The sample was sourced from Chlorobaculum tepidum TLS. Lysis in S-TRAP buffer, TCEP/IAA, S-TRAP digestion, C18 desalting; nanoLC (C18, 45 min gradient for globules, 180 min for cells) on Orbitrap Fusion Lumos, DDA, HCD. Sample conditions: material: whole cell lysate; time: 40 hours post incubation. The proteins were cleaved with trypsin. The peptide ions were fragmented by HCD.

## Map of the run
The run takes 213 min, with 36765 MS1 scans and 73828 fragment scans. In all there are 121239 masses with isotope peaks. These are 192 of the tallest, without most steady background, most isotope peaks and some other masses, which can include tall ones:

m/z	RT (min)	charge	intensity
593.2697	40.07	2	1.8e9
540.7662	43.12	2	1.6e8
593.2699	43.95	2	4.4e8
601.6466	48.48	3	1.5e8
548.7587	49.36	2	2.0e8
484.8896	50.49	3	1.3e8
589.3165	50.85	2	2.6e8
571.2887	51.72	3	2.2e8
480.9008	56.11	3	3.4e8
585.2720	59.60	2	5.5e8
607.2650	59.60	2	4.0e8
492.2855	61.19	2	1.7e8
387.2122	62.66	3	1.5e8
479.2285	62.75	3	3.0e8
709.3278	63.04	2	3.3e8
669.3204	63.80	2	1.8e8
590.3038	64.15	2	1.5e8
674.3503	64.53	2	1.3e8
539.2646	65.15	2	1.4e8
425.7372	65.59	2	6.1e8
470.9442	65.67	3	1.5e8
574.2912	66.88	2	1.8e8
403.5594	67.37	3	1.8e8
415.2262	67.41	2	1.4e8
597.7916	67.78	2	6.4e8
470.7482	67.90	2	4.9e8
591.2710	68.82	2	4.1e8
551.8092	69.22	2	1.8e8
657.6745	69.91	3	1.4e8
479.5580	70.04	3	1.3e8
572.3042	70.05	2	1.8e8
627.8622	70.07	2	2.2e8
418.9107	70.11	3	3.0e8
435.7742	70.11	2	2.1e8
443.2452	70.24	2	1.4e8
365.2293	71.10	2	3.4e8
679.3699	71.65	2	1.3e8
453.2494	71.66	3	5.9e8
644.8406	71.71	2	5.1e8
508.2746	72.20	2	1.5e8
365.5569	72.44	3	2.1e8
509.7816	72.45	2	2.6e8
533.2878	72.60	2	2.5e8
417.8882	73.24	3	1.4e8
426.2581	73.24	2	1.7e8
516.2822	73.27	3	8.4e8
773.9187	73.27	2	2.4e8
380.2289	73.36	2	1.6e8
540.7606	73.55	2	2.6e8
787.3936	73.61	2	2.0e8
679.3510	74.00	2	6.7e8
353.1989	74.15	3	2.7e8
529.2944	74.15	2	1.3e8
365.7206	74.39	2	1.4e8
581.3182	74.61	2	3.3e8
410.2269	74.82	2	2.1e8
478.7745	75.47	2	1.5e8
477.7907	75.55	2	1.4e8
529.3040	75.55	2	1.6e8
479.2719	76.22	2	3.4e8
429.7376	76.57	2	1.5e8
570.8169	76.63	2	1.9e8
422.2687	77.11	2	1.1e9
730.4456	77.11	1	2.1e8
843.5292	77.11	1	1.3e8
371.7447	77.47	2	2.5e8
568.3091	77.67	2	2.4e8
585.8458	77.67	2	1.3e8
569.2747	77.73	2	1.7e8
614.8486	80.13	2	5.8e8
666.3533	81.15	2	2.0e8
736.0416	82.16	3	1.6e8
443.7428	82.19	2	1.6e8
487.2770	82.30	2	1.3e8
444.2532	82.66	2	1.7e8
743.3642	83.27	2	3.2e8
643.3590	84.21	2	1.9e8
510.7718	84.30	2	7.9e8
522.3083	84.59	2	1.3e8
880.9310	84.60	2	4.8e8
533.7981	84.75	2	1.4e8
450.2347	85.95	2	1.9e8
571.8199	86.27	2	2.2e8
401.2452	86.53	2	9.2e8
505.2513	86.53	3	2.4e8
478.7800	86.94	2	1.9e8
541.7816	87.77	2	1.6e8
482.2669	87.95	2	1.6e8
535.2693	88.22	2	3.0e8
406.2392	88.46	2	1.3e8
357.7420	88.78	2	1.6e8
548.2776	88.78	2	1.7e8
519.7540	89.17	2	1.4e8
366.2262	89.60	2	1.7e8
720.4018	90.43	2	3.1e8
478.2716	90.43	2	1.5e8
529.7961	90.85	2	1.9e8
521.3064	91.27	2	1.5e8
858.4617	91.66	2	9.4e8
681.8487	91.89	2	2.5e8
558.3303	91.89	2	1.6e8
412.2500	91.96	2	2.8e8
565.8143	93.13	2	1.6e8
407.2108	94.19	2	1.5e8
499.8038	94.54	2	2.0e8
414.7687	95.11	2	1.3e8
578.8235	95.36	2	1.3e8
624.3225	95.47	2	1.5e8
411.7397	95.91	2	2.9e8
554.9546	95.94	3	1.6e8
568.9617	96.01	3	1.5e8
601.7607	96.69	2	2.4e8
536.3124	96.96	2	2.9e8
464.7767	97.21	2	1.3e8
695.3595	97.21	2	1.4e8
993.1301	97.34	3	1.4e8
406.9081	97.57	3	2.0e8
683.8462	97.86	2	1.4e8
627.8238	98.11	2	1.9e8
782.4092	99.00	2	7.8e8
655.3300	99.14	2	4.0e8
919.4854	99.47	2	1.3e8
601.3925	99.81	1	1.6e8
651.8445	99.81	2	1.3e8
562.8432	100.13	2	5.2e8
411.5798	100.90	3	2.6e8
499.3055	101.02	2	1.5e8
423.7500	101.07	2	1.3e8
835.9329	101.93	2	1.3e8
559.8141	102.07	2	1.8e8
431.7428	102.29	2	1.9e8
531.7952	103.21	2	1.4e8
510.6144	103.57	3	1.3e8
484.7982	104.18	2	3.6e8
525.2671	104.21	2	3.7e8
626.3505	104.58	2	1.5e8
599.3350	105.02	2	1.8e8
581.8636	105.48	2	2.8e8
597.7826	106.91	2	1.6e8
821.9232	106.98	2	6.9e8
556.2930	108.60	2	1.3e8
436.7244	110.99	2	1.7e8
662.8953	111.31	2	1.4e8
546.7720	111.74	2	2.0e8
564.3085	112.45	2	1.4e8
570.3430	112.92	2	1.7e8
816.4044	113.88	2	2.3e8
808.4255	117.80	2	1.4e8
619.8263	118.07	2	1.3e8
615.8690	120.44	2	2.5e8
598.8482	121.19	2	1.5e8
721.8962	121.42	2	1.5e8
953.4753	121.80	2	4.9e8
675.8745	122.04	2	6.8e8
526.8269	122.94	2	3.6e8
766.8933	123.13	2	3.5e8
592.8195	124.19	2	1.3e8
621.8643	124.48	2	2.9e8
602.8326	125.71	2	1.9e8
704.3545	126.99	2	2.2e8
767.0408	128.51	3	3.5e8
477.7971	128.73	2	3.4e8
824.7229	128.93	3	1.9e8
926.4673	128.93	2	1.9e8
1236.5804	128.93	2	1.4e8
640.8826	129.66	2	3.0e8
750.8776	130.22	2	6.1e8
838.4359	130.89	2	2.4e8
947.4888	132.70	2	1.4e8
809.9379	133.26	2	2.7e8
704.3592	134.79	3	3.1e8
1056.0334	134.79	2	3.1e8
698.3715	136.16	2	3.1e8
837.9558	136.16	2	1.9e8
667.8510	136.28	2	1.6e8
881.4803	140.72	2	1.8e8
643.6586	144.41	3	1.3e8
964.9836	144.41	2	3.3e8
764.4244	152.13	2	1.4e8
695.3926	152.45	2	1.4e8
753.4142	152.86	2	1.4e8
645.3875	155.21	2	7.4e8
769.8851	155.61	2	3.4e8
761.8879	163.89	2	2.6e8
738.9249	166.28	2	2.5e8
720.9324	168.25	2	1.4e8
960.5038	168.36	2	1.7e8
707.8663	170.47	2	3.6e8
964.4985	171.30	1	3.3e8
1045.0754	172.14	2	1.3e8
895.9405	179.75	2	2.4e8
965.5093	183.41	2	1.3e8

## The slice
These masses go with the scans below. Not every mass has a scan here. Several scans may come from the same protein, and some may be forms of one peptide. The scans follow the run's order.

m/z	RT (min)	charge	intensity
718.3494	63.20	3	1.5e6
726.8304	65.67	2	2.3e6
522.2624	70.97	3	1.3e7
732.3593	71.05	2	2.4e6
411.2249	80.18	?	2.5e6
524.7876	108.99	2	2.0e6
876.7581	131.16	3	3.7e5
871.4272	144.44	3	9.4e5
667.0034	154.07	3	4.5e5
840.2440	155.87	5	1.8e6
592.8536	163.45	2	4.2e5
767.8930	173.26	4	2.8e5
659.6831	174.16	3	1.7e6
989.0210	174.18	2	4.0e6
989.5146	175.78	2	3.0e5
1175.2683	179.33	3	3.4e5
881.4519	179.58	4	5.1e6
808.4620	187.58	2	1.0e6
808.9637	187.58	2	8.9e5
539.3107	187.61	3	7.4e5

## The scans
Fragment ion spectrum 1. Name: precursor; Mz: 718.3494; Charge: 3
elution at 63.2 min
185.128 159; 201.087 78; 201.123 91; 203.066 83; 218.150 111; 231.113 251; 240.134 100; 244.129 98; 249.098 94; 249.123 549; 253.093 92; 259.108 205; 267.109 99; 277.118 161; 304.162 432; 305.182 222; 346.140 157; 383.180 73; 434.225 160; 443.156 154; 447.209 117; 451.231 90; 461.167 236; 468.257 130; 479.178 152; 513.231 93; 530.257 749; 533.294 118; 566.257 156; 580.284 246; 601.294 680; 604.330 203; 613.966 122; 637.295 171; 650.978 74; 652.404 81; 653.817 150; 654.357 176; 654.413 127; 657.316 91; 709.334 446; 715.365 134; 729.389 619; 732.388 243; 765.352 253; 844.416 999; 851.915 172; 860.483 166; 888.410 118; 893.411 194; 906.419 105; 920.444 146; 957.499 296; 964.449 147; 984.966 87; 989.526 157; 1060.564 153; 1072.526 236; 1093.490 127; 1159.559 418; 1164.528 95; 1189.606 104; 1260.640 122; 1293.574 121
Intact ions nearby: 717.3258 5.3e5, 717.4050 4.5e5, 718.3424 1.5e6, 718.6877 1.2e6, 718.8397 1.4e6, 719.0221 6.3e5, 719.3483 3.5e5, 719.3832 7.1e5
Suggested sequence: ALEHDAQQAEAEKQAVESAK
Chance of being right: 90%
Source protein: ABC-type export system, outer membrane channel protein (CT0554, Q8KEX8)
What each peak is: 185.128 [b2], 201.123 [y2-NH3], 218.150 [y2], 305.182 [y3], 383.180 [b7++], 434.225 [y4], 447.209 [b8++], 451.231 [b4], 533.294 [y5], 566.257 [b5], 604.330 [y6], 613.966 [y17+++], 637.295 [b6], 715.365 [y7-NH3], 732.388 [y7], 765.352 [b7], 851.915 [y16++], 860.483 [y8], 893.411 [b8], 920.444 [y17++], 964.449 [b9], 984.966 [y18++], 989.526 [y9], 1060.564 [y10], 1093.490 [b10], 1164.528 [b11], 1189.606 [y11], 1260.640 [y12], 1293.574 [b12]
Probably mixed in: EFSDIDKAPEER/2 at m/z 718.34, with 277.118 [b2], 304.162 [y2], 479.178 [b4], 530.257 [y4], 601.294 [y5], 729.389 [y6], 844.416 [y7], 906.419 [b8], 957.499 [y8], 1072.526 [y9], 1159.559 [y10]

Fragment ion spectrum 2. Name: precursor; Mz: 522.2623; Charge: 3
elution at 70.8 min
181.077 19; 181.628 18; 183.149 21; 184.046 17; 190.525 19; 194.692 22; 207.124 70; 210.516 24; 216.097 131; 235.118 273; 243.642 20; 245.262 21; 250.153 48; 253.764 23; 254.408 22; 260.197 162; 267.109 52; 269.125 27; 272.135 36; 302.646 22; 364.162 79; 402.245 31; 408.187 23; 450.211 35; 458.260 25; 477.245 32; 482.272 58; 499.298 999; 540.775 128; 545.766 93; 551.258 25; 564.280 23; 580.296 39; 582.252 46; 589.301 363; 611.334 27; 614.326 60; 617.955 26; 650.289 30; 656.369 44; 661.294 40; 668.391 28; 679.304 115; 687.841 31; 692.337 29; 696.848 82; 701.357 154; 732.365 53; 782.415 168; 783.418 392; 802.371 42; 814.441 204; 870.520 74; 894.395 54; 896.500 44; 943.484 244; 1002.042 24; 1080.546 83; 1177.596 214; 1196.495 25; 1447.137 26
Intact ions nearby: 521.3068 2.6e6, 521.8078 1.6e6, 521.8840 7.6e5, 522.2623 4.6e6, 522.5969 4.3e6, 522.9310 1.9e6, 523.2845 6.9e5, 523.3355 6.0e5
Suggested sequence: TASQPHELSDPLNR
Chance of being right: 99%
Source protein: ABC-type export system, outer membrane channel protein (CT0554, Q8KEX8)
What each peak is: 207.124 [internal-PH-CO], 216.097 [internal-SQ], 235.118 [internal-PH], 250.153 [y4++], 267.109 [internal-HE], 272.135 [y2-NH3], 302.646 [b6-H2O++], 364.162 [internal-PHE], 402.245 [y3], 450.211 [internal-SQPH], 477.245 [internal-PHEL], 482.272 [y4-NH3], 499.298 [y4], 540.775 [y9++], 564.280 [internal-PHELS], 580.296 [y10-H2O++], 589.301 [y10++], 614.326 [y5], 679.304 [internal-PHELSD], 687.841 [y12-H2O++], 696.848 [y12++], 701.357 [y6], 732.365 [y13++], 814.441 [y7], 943.484 [y8], 1080.546 [y9], 1177.596 [y10]

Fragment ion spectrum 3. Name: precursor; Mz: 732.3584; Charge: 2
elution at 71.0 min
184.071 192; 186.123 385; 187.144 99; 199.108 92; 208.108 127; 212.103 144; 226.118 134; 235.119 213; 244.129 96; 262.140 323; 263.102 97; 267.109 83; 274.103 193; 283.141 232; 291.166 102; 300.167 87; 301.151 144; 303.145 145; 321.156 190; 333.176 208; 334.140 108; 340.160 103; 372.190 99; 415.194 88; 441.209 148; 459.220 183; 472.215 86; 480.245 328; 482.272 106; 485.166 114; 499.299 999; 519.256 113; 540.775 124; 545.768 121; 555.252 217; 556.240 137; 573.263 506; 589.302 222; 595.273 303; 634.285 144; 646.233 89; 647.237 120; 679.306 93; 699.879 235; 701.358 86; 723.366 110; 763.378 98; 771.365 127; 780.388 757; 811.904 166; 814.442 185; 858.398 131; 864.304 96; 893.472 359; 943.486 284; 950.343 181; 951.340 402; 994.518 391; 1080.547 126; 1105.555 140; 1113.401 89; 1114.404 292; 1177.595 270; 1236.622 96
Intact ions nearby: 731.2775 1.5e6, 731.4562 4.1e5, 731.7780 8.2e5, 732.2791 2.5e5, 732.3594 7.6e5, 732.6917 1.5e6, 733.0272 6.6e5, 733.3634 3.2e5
Relative to scan 2, this peptide measures about 101.06 Da lighter. Recurring here: scan 2's y4, y6, y7, y8, y9, y9++, y10 and y10++.
Suggested sequence: ASQPHELSDPLNR
Chance of being right: 90%
Source protein: ABC-type export system, outer membrane channel protein (CT0554, Q8KEX8)
What each peak is: 482.272 [y4-NH3], 499.299 [y4], 540.775 [y9++], 589.302 [y10++], 679.306 [internal-PHELSD], 701.358 [y6], 723.366 [parent-H2O++], 763.378 [b7], 814.442 [y7], 943.486 [y8], 1080.547 [y9], 1177.595 [y10]

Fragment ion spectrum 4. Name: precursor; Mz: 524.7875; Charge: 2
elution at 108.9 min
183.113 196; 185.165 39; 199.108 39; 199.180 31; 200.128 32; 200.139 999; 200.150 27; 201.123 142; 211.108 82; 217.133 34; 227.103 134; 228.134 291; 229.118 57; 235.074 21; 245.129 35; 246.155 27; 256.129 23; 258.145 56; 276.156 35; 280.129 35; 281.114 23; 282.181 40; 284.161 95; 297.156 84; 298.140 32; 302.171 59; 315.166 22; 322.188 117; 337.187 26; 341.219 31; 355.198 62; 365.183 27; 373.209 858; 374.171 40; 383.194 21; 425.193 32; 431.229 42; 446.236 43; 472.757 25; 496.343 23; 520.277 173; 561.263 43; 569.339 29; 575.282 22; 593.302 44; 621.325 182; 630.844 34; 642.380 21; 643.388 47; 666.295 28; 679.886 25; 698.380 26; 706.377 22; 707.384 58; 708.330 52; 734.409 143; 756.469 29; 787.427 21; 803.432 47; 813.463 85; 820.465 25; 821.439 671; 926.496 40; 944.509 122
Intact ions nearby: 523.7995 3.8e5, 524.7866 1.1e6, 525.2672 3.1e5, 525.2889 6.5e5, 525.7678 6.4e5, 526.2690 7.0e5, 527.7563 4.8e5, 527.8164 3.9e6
Suggested sequence: NLSLTFPEK
Chance of being right: 99%
Source protein: Acyltransferase, HtrB/MsbB family (CT0211, Q8KFV9)
What each peak is: 183.113 [internal-LS-H2O], 199.108 [internal-PE-CO], 200.139 [a2], 201.123 [internal-LS], 211.108 [b2-NH3], 217.133 [internal-FP-CO], 227.103 [internal-PE], 228.134 [b2], 245.129 [internal-FP], 258.145 [y2-H2O], 276.156 [y2], 284.161 [internal-SLT-H2O], 297.156 [b3-H2O], 298.140 [b3-NH3], 302.171 [internal-SLT], 315.166 [b3], 355.198 [y3-H2O], 373.209 [y3], 374.171 [internal-FPE], 520.277 [y4], 621.325 [y5], 734.409 [y6], 803.432 [y7-H2O], 821.439 [y7]

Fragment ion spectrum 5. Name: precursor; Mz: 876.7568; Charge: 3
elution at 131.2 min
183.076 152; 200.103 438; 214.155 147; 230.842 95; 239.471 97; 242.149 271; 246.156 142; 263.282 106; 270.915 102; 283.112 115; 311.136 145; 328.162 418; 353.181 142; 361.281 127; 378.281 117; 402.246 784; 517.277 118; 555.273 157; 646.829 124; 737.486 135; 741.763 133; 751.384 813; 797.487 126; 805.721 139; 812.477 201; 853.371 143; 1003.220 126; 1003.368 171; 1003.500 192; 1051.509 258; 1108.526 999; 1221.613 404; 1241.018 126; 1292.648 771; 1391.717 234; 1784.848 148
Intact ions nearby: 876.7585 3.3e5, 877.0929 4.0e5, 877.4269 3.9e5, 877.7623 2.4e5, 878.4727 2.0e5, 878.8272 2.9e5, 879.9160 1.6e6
Suggested sequence: AQQLQDTAAM[Oxidation]YVALGGGWPHDGVAR
Chance of being right: 90%
Source protein: ABC-type export system, outer membrane channel protein (CT0554, Q8KEX8)
What each peak is: 183.076 [b2-NH3], 200.103 [b2], 214.155 [internal-QL-CO], 242.149 [internal-QL], 246.156 [y2], 311.136 [b3-NH3], 328.162 [b3], 402.246 [y4], 517.277 [y5], 646.829 [y13++], 751.384 [y7], 1051.509 [y10], 1108.526 [y11], 1221.613 [y12], 1292.648 [y13], 1391.717 [y14]

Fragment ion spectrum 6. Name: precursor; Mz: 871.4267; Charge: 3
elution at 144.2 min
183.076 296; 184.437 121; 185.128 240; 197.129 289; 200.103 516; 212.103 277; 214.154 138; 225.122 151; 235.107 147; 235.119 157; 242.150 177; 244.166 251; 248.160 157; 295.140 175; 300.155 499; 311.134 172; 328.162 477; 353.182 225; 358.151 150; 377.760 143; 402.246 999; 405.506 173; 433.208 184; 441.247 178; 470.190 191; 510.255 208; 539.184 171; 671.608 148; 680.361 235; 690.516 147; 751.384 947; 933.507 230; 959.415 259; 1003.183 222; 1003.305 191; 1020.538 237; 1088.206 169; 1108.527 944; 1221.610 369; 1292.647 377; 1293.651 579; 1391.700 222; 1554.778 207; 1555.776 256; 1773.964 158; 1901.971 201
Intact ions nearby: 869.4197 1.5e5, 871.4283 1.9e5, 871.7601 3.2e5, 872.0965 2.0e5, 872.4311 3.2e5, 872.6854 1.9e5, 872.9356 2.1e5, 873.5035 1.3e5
Against scan 5, this peptide measures about 15.99 Da lighter. Shared peaks include that scan's b2, b3, y4, y7, y11, y12 and y13.
Suggested sequence: AQQLQDTAAMYVALGGGWPHDGVAR
Chance of being right: 90%
Source protein: ABC-type export system, outer membrane channel protein (CT0554, Q8KEX8)
What each peak is: 183.076 [b2-NH3], 200.103 [b2], 214.154 [internal-QL-CO], 235.119 [internal-PH], 242.150 [internal-QL], 311.134 [b3-NH3], 328.162 [b3], 358.151 [internal-GGGW], 402.246 [y4], 441.247 [b4], 751.384 [y7], 1108.527 [y11], 1221.610 [y12], 1292.647 [y13], 1293.651 [y13 isotope], 1554.778 [y15], 1555.776 [y15 isotope]
Probably mixed in: ALDMYESGPVGLFDTK/2 at m/z 871.92, with 185.128 [b2], 248.160 [y2], 300.155 [b3], 510.255 [y4], 680.361 [y6], 933.507 [y9], 1020.538 [y10]

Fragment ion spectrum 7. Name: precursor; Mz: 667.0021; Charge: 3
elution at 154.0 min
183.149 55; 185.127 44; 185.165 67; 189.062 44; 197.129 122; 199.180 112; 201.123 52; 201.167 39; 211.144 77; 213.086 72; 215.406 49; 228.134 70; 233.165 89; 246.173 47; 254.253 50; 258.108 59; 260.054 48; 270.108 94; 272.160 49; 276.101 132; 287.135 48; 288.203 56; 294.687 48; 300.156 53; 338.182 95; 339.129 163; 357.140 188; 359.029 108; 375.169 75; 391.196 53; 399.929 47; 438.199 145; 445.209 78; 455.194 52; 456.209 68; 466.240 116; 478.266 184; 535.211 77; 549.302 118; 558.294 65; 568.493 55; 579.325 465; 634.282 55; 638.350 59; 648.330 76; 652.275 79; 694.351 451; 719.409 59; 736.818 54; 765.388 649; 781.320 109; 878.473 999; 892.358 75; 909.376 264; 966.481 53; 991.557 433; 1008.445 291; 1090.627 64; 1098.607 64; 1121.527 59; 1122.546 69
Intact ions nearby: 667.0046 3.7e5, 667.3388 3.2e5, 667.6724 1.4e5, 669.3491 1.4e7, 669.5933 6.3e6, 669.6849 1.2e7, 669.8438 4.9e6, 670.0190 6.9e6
Suggested sequence: AGM[Oxidation]VNYEQVILADIQYR
Chance of being right: 99%
Source protein: ABC-type export system, outer membrane channel protein (CT0554, Q8KEX8)
What each peak is: 185.127 [internal-LA], 228.134 [internal-QV], 258.108 [internal-EQ], 276.101 [b3], 300.156 [internal-LAD], 338.182 [y2], 375.169 [b4], 466.240 [y3], 535.211 [internal-NYEQ], 579.325 [y4], 652.275 [b6], 694.351 [y5], 765.388 [y6], 781.320 [b7], 878.473 [y7], 892.358 [b8-NH3], 909.376 [b8], 991.557 [y8], 1008.445 [b9], 1090.627 [y9], 1121.527 [b10]

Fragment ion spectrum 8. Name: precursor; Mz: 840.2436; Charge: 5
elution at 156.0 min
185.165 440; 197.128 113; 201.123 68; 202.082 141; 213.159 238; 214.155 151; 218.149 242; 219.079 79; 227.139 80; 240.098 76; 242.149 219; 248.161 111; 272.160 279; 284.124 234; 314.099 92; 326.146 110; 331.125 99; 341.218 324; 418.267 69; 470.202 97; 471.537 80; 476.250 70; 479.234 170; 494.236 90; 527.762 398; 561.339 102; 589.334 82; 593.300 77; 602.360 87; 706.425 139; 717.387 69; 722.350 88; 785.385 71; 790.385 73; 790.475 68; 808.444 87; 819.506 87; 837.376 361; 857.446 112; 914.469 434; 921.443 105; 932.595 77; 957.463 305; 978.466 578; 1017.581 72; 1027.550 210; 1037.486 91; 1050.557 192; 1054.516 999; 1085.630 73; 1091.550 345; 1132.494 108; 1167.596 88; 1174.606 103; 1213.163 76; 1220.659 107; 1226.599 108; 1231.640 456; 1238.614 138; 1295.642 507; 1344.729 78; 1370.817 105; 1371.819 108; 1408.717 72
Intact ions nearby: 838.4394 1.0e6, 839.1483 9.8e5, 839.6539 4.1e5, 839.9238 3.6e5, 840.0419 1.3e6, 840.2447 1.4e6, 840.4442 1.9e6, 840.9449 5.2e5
Suggested sequence: unidentified

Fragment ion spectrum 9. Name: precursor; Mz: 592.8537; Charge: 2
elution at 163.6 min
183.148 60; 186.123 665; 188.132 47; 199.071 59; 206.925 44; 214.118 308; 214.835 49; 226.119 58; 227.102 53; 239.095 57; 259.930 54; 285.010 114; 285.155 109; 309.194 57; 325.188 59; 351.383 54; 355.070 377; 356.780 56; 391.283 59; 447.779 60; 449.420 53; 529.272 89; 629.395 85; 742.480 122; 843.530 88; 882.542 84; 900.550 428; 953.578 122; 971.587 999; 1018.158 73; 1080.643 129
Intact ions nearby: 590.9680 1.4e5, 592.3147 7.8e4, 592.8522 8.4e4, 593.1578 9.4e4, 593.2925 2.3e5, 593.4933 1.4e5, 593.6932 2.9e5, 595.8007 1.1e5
Suggested sequence: NVAGTLLEVLR
Chance of being right: 99%
Source protein: Acyltransferase, HtrB/MsbB family (CT0211, Q8KFV9)
What each peak is: 186.123 [a2], 214.118 [b2], 285.155 [b3], 629.395 [y5], 742.480 [y6], 843.530 [y7], 882.542 [y8-H2O], 900.550 [y8], 953.578 [y9-H2O], 971.587 [y9]

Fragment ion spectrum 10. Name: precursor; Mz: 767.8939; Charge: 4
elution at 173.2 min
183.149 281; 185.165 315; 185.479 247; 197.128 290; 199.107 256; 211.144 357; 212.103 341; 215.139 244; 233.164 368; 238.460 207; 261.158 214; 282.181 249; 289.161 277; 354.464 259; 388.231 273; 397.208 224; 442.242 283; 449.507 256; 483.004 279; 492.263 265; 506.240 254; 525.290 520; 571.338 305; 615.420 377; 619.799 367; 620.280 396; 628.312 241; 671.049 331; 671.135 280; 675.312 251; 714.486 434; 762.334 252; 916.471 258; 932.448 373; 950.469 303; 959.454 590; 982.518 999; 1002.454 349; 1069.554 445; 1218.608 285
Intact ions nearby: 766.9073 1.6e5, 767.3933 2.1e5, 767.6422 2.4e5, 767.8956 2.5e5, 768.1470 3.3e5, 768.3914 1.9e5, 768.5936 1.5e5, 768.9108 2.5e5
Suggested sequence: QTLDHPVTGPGSTLVSIFM[Oxidation]SPFNVHVNR via the M+2 peak
Chance of being right: 55%
Other possibilities: QTLDHPVTGP[Oxidation]GSTLVSIFMSPFNVHVNR via the M+2 peak [5%]
Localization is not certain.
Source protein: Phosphatidylserine decarboxylase proenzyme (psd, Q93SU4), if the peptide is right
What each peak is for the leading candidate: 212.103 [b2-H2O], 289.161 [y2], 388.231 [y3], 525.290 [y4], 675.312 [b6-NH3], 932.448 [b9-NH3], 982.518 [y8], 1069.554 [y9]

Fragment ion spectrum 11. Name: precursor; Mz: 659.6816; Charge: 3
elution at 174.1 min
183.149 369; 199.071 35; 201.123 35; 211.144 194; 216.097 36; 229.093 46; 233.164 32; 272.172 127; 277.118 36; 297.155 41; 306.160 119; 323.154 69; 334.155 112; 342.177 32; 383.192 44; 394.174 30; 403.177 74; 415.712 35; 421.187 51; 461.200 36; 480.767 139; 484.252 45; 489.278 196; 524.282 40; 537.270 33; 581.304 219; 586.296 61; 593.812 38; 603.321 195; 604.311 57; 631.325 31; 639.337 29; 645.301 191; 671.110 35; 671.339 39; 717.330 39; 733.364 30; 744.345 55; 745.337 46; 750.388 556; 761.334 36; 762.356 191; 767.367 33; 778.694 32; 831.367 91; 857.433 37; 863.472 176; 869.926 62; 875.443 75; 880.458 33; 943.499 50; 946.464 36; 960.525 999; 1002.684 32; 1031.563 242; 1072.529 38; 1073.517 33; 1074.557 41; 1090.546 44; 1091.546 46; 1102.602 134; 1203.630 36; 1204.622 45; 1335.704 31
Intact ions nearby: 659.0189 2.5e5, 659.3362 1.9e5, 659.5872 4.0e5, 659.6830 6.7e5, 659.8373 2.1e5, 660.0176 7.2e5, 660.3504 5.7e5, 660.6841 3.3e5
Suggested sequence: FWSIGGNIAAPIFNGGSLR
Chance of being right: 99%
Source protein: ABC-type export system, outer membrane channel protein (CT0554, Q8KEX8)
What each peak is: 183.149 [internal-PI-CO], 201.123 [internal-SI], 211.144 [internal-PI], 229.093 [internal-GGN], 306.160 [a2], 334.155 [b2], 342.177 [internal-IGGN], 403.177 [b3-H2O], 421.187 [b3], 480.767 [y9++], 489.278 [y5], 586.296 [y6-NH3], 603.321 [y6], 733.364 [y7-NH3], 744.345 [b7-H2O], 745.337 [b7-NH3], 750.388 [y7], 762.356 [b7], 857.433 [b8-H2O], 863.472 [y8], 875.443 [b8], 943.499 [y9-NH3], 960.525 [y9], 1031.563 [y10], 1102.602 [y11]

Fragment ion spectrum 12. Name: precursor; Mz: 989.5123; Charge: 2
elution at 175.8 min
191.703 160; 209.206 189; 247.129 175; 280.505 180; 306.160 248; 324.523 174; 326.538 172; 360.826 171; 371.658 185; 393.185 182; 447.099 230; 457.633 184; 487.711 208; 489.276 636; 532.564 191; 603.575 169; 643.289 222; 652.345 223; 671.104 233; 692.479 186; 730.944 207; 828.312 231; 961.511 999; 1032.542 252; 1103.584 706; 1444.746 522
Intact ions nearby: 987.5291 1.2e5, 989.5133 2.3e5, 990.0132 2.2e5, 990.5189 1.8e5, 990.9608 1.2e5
Against scan 11, the neutral mass is about 0.99 Da heavier. Shared peaks include scan 11's y5. Moved by the same mass: that scan's y9 to 961.511, y10 to 1032.542, y11 to 1103.584.
Suggested sequence: FWSIGGNIAAPIFN[Deamidated]GGSLR
Chance of being right: 90%
Source protein: ABC-type export system, outer membrane channel protein (CT0554, Q8KEX8)
What each peak is: 306.160 [a2], 393.185 [a3], 489.276 [y5], 961.511 [y9], 1032.542 [y10], 1103.584 [y11], 1444.746 [y15]

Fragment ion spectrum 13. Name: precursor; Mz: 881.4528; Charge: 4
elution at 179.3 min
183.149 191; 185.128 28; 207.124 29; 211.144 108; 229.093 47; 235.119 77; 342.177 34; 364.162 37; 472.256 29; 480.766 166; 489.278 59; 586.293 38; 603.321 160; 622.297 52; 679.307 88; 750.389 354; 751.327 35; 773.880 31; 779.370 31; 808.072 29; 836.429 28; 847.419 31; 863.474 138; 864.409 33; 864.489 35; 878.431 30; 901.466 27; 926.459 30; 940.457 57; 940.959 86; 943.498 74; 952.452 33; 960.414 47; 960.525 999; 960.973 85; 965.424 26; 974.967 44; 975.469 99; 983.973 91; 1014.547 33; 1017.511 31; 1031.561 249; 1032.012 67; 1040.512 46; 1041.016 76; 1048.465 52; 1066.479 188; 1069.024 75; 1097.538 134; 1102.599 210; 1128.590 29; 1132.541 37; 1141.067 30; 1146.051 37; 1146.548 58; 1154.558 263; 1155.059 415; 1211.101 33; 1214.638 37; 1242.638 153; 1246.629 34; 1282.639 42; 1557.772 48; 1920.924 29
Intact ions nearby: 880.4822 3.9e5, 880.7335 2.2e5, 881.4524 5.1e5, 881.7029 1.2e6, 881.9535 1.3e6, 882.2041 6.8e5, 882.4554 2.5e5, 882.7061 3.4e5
Against scan 11, the neutral mass is about 1545.76 Da heavier. Recurring here: that scan's y5, y6, y7, y8, y9, y9++, y10 and y11.
Suggested sequence: TASQPHELSDPLNRFWSIGGNIAAPIFNGGSLR
Chance of being right: 99%
Source protein: ABC-type export system, outer membrane channel protein (CT0554, Q8KEX8)
What each peak is: 183.149 [internal-PL-CO], 185.128 [internal-IA], 207.124 [internal-PH-CO], 211.144 [internal-PL], 229.093 [internal-GGN], 235.119 [internal-PH], 342.177 [internal-IGGN], 364.162 [internal-PHE], 472.256 [y5-NH3], 480.766 [y9++], 489.278 [y5], 586.293 [y6-NH3], 603.321 [y6], 622.297 [b6], 679.307 [internal-PHELSD], 750.389 [y7], 773.880 [b14++], 847.419 [b15++], 863.474 [y8], 940.457 [b16++], 940.959 [b16++ isotope], 943.498 [y9-NH3], 960.525 [y9], 974.967 [b17-H2O++], 975.469 [b17-NH3++], 983.973 [b17++], 1031.561 [y10], 1040.512 [b18++], 1041.016 [b18++ isotope], 1048.465 [b10-H2O], 1066.479 [b10], 1069.024 [b19++], 1097.538 [b20++], 1102.599 [y11], 1146.051 [b21-NH3++], 1146.548 [b21-NH3++ isotope], 1154.558 [b21++], 1155.059 [b21++ isotope], 1211.101 [b22++], 1246.629 [b23++]

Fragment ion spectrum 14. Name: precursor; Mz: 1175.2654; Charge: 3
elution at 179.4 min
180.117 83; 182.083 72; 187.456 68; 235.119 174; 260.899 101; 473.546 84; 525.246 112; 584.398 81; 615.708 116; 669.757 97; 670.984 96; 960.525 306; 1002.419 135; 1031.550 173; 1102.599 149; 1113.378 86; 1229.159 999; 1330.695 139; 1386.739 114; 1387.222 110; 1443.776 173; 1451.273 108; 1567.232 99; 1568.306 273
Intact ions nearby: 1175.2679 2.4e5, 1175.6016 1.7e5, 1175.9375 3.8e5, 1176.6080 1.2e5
Suggested sequence: TASQPHELSDPLNRFWSIGGNIAAPIFNGGSLR via the M+1 peak
Chance of being right: 85%
Source protein: ABC-type export system, outer membrane channel protein (CT0554, Q8KEX8)
What each peak is: 235.119 [internal-PH], 960.525 [y9], 1031.550 [y10], 1102.599 [y11], 1229.159 [y23++], 1386.739 [y14], 1387.222 [b26++], 1443.776 [y15], 1451.273 [y27++], 1568.306 [y29++]

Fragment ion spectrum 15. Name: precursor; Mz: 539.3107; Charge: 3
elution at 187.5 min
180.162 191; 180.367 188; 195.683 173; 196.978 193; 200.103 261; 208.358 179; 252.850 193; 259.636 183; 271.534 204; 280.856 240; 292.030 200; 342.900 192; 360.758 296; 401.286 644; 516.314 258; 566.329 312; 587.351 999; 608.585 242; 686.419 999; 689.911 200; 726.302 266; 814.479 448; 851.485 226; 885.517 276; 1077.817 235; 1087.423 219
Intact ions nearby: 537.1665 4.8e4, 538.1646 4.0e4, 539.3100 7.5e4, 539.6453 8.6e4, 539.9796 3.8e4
Suggested sequence: QTVLAAFAQVADLIR
Chance of being right: 90%
Source protein: ABC-type export system, outer membrane channel protein (CT0554, Q8KEX8)
What each peak is: 200.103 [internal-AQ], 401.286 [y3], 516.314 [y4], 566.329 [b6-H2O], 587.351 [y5], 686.419 [y6], 814.479 [y7], 885.517 [y8]

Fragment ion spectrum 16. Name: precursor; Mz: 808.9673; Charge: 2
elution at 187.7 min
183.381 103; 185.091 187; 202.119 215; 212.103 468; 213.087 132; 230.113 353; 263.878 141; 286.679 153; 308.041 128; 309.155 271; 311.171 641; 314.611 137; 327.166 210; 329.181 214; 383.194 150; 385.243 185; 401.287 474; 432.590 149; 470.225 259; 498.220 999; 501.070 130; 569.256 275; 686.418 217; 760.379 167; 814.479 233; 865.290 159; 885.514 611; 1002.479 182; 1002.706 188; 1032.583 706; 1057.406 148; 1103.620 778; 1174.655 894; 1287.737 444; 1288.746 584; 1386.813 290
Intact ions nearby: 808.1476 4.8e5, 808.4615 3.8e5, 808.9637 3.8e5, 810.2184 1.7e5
Suggested sequence: QTVLAAFAQVADLIR via the M+1 peak
Chance of being right: 99%
Source protein: ABC-type export system, outer membrane channel protein (CT0554, Q8KEX8)
What each peak is: 202.119 [a2], 212.103 [b2-H2O], 213.087 [b2-NH3], 230.113 [b2], 311.171 [b3-H2O], 329.181 [b3], 385.243 [internal-TVLA], 401.287 [y3], 686.418 [y6], 814.479 [y7], 885.514 [y8], 1032.583 [y9], 1103.620 [y10], 1174.655 [y11], 1287.737 [y12], 1288.746 [y12 isotope], 1386.813 [y13]

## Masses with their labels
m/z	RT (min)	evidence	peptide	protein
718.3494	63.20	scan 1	ALEHDAQQAEAEKQAVESAK	ABC-type export system, outer membrane channel protein (Q8KEX8)
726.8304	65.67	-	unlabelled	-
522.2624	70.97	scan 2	TASQPHELSDPLNR	ABC-type export system, outer membrane channel protein (Q8KEX8)
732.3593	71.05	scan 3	ASQPHELSDPLNR	ABC-type export system, outer membrane channel protein (Q8KEX8)
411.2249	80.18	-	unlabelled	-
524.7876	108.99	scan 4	NLSLTFPEK	Acyltransferase, HtrB/MsbB family (Q8KFV9)
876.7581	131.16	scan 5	AQQLQDTAAM[Oxidation]YVALGGGWPHDGVAR	ABC-type export system, outer membrane channel protein (Q8KEX8)
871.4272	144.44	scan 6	AQQLQDTAAMYVALGGGWPHDGVAR	ABC-type export system, outer membrane channel protein (Q8KEX8)
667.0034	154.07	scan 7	AGM[Oxidation]VNYEQVILADIQYR	ABC-type export system, outer membrane channel protein (Q8KEX8)
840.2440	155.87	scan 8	unlabelled	-
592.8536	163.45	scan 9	NVAGTLLEVLR	Acyltransferase, HtrB/MsbB family (Q8KFV9)
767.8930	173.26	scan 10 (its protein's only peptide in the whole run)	QTLDHPVTGPGSTLVSIFM[Oxidation]SPFNVHVNR via the M+2 peak (uncertain)	psd, if the peptide is right (rests on one peptide)
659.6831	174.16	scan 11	FWSIGGNIAAPIFNGGSLR	ABC-type export system, outer membrane channel protein (Q8KEX8)
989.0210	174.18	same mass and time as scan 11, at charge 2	FWSIGGNIAAPIFNGGSLR	ABC-type export system, outer membrane channel protein (Q8KEX8)
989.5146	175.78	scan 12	FWSIGGNIAAPIFN[Deamidated]GGSLR	ABC-type export system, outer membrane channel protein (Q8KEX8)
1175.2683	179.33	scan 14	TASQPHELSDPLNRFWSIGGNIAAPIFNGGSLR via the M+1 peak	ABC-type export system, outer membrane channel protein (Q8KEX8)
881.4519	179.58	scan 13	TASQPHELSDPLNRFWSIGGNIAAPIFNGGSLR	ABC-type export system, outer membrane channel protein (Q8KEX8)
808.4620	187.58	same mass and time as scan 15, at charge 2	QTVLAAFAQVADLIR	ABC-type export system, outer membrane channel protein (Q8KEX8)
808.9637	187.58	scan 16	QTVLAAFAQVADLIR via the M+1 peak	ABC-type export system, outer membrane channel protein (Q8KEX8)
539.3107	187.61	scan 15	QTVLAAFAQVADLIR	ABC-type export system, outer membrane channel protein (Q8KEX8)

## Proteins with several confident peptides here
- Scans 1, 2, 3, 5, 6, 7, 11, 12, 13, 14, 15 and 16: 8 peptides of ABC-type export system, outer membrane channel protein (CT0554, Q8KEX8). These scans cover residues 347-379, 398-432, 444-460 and 471-495 of its 500 residues.
- Scans 4 and 9: 2 peptides of Acyltransferase, HtrB/MsbB family (CT0211, Q8KFV9). These scans cover residues 68-76 and 91-101 of its 310 residues.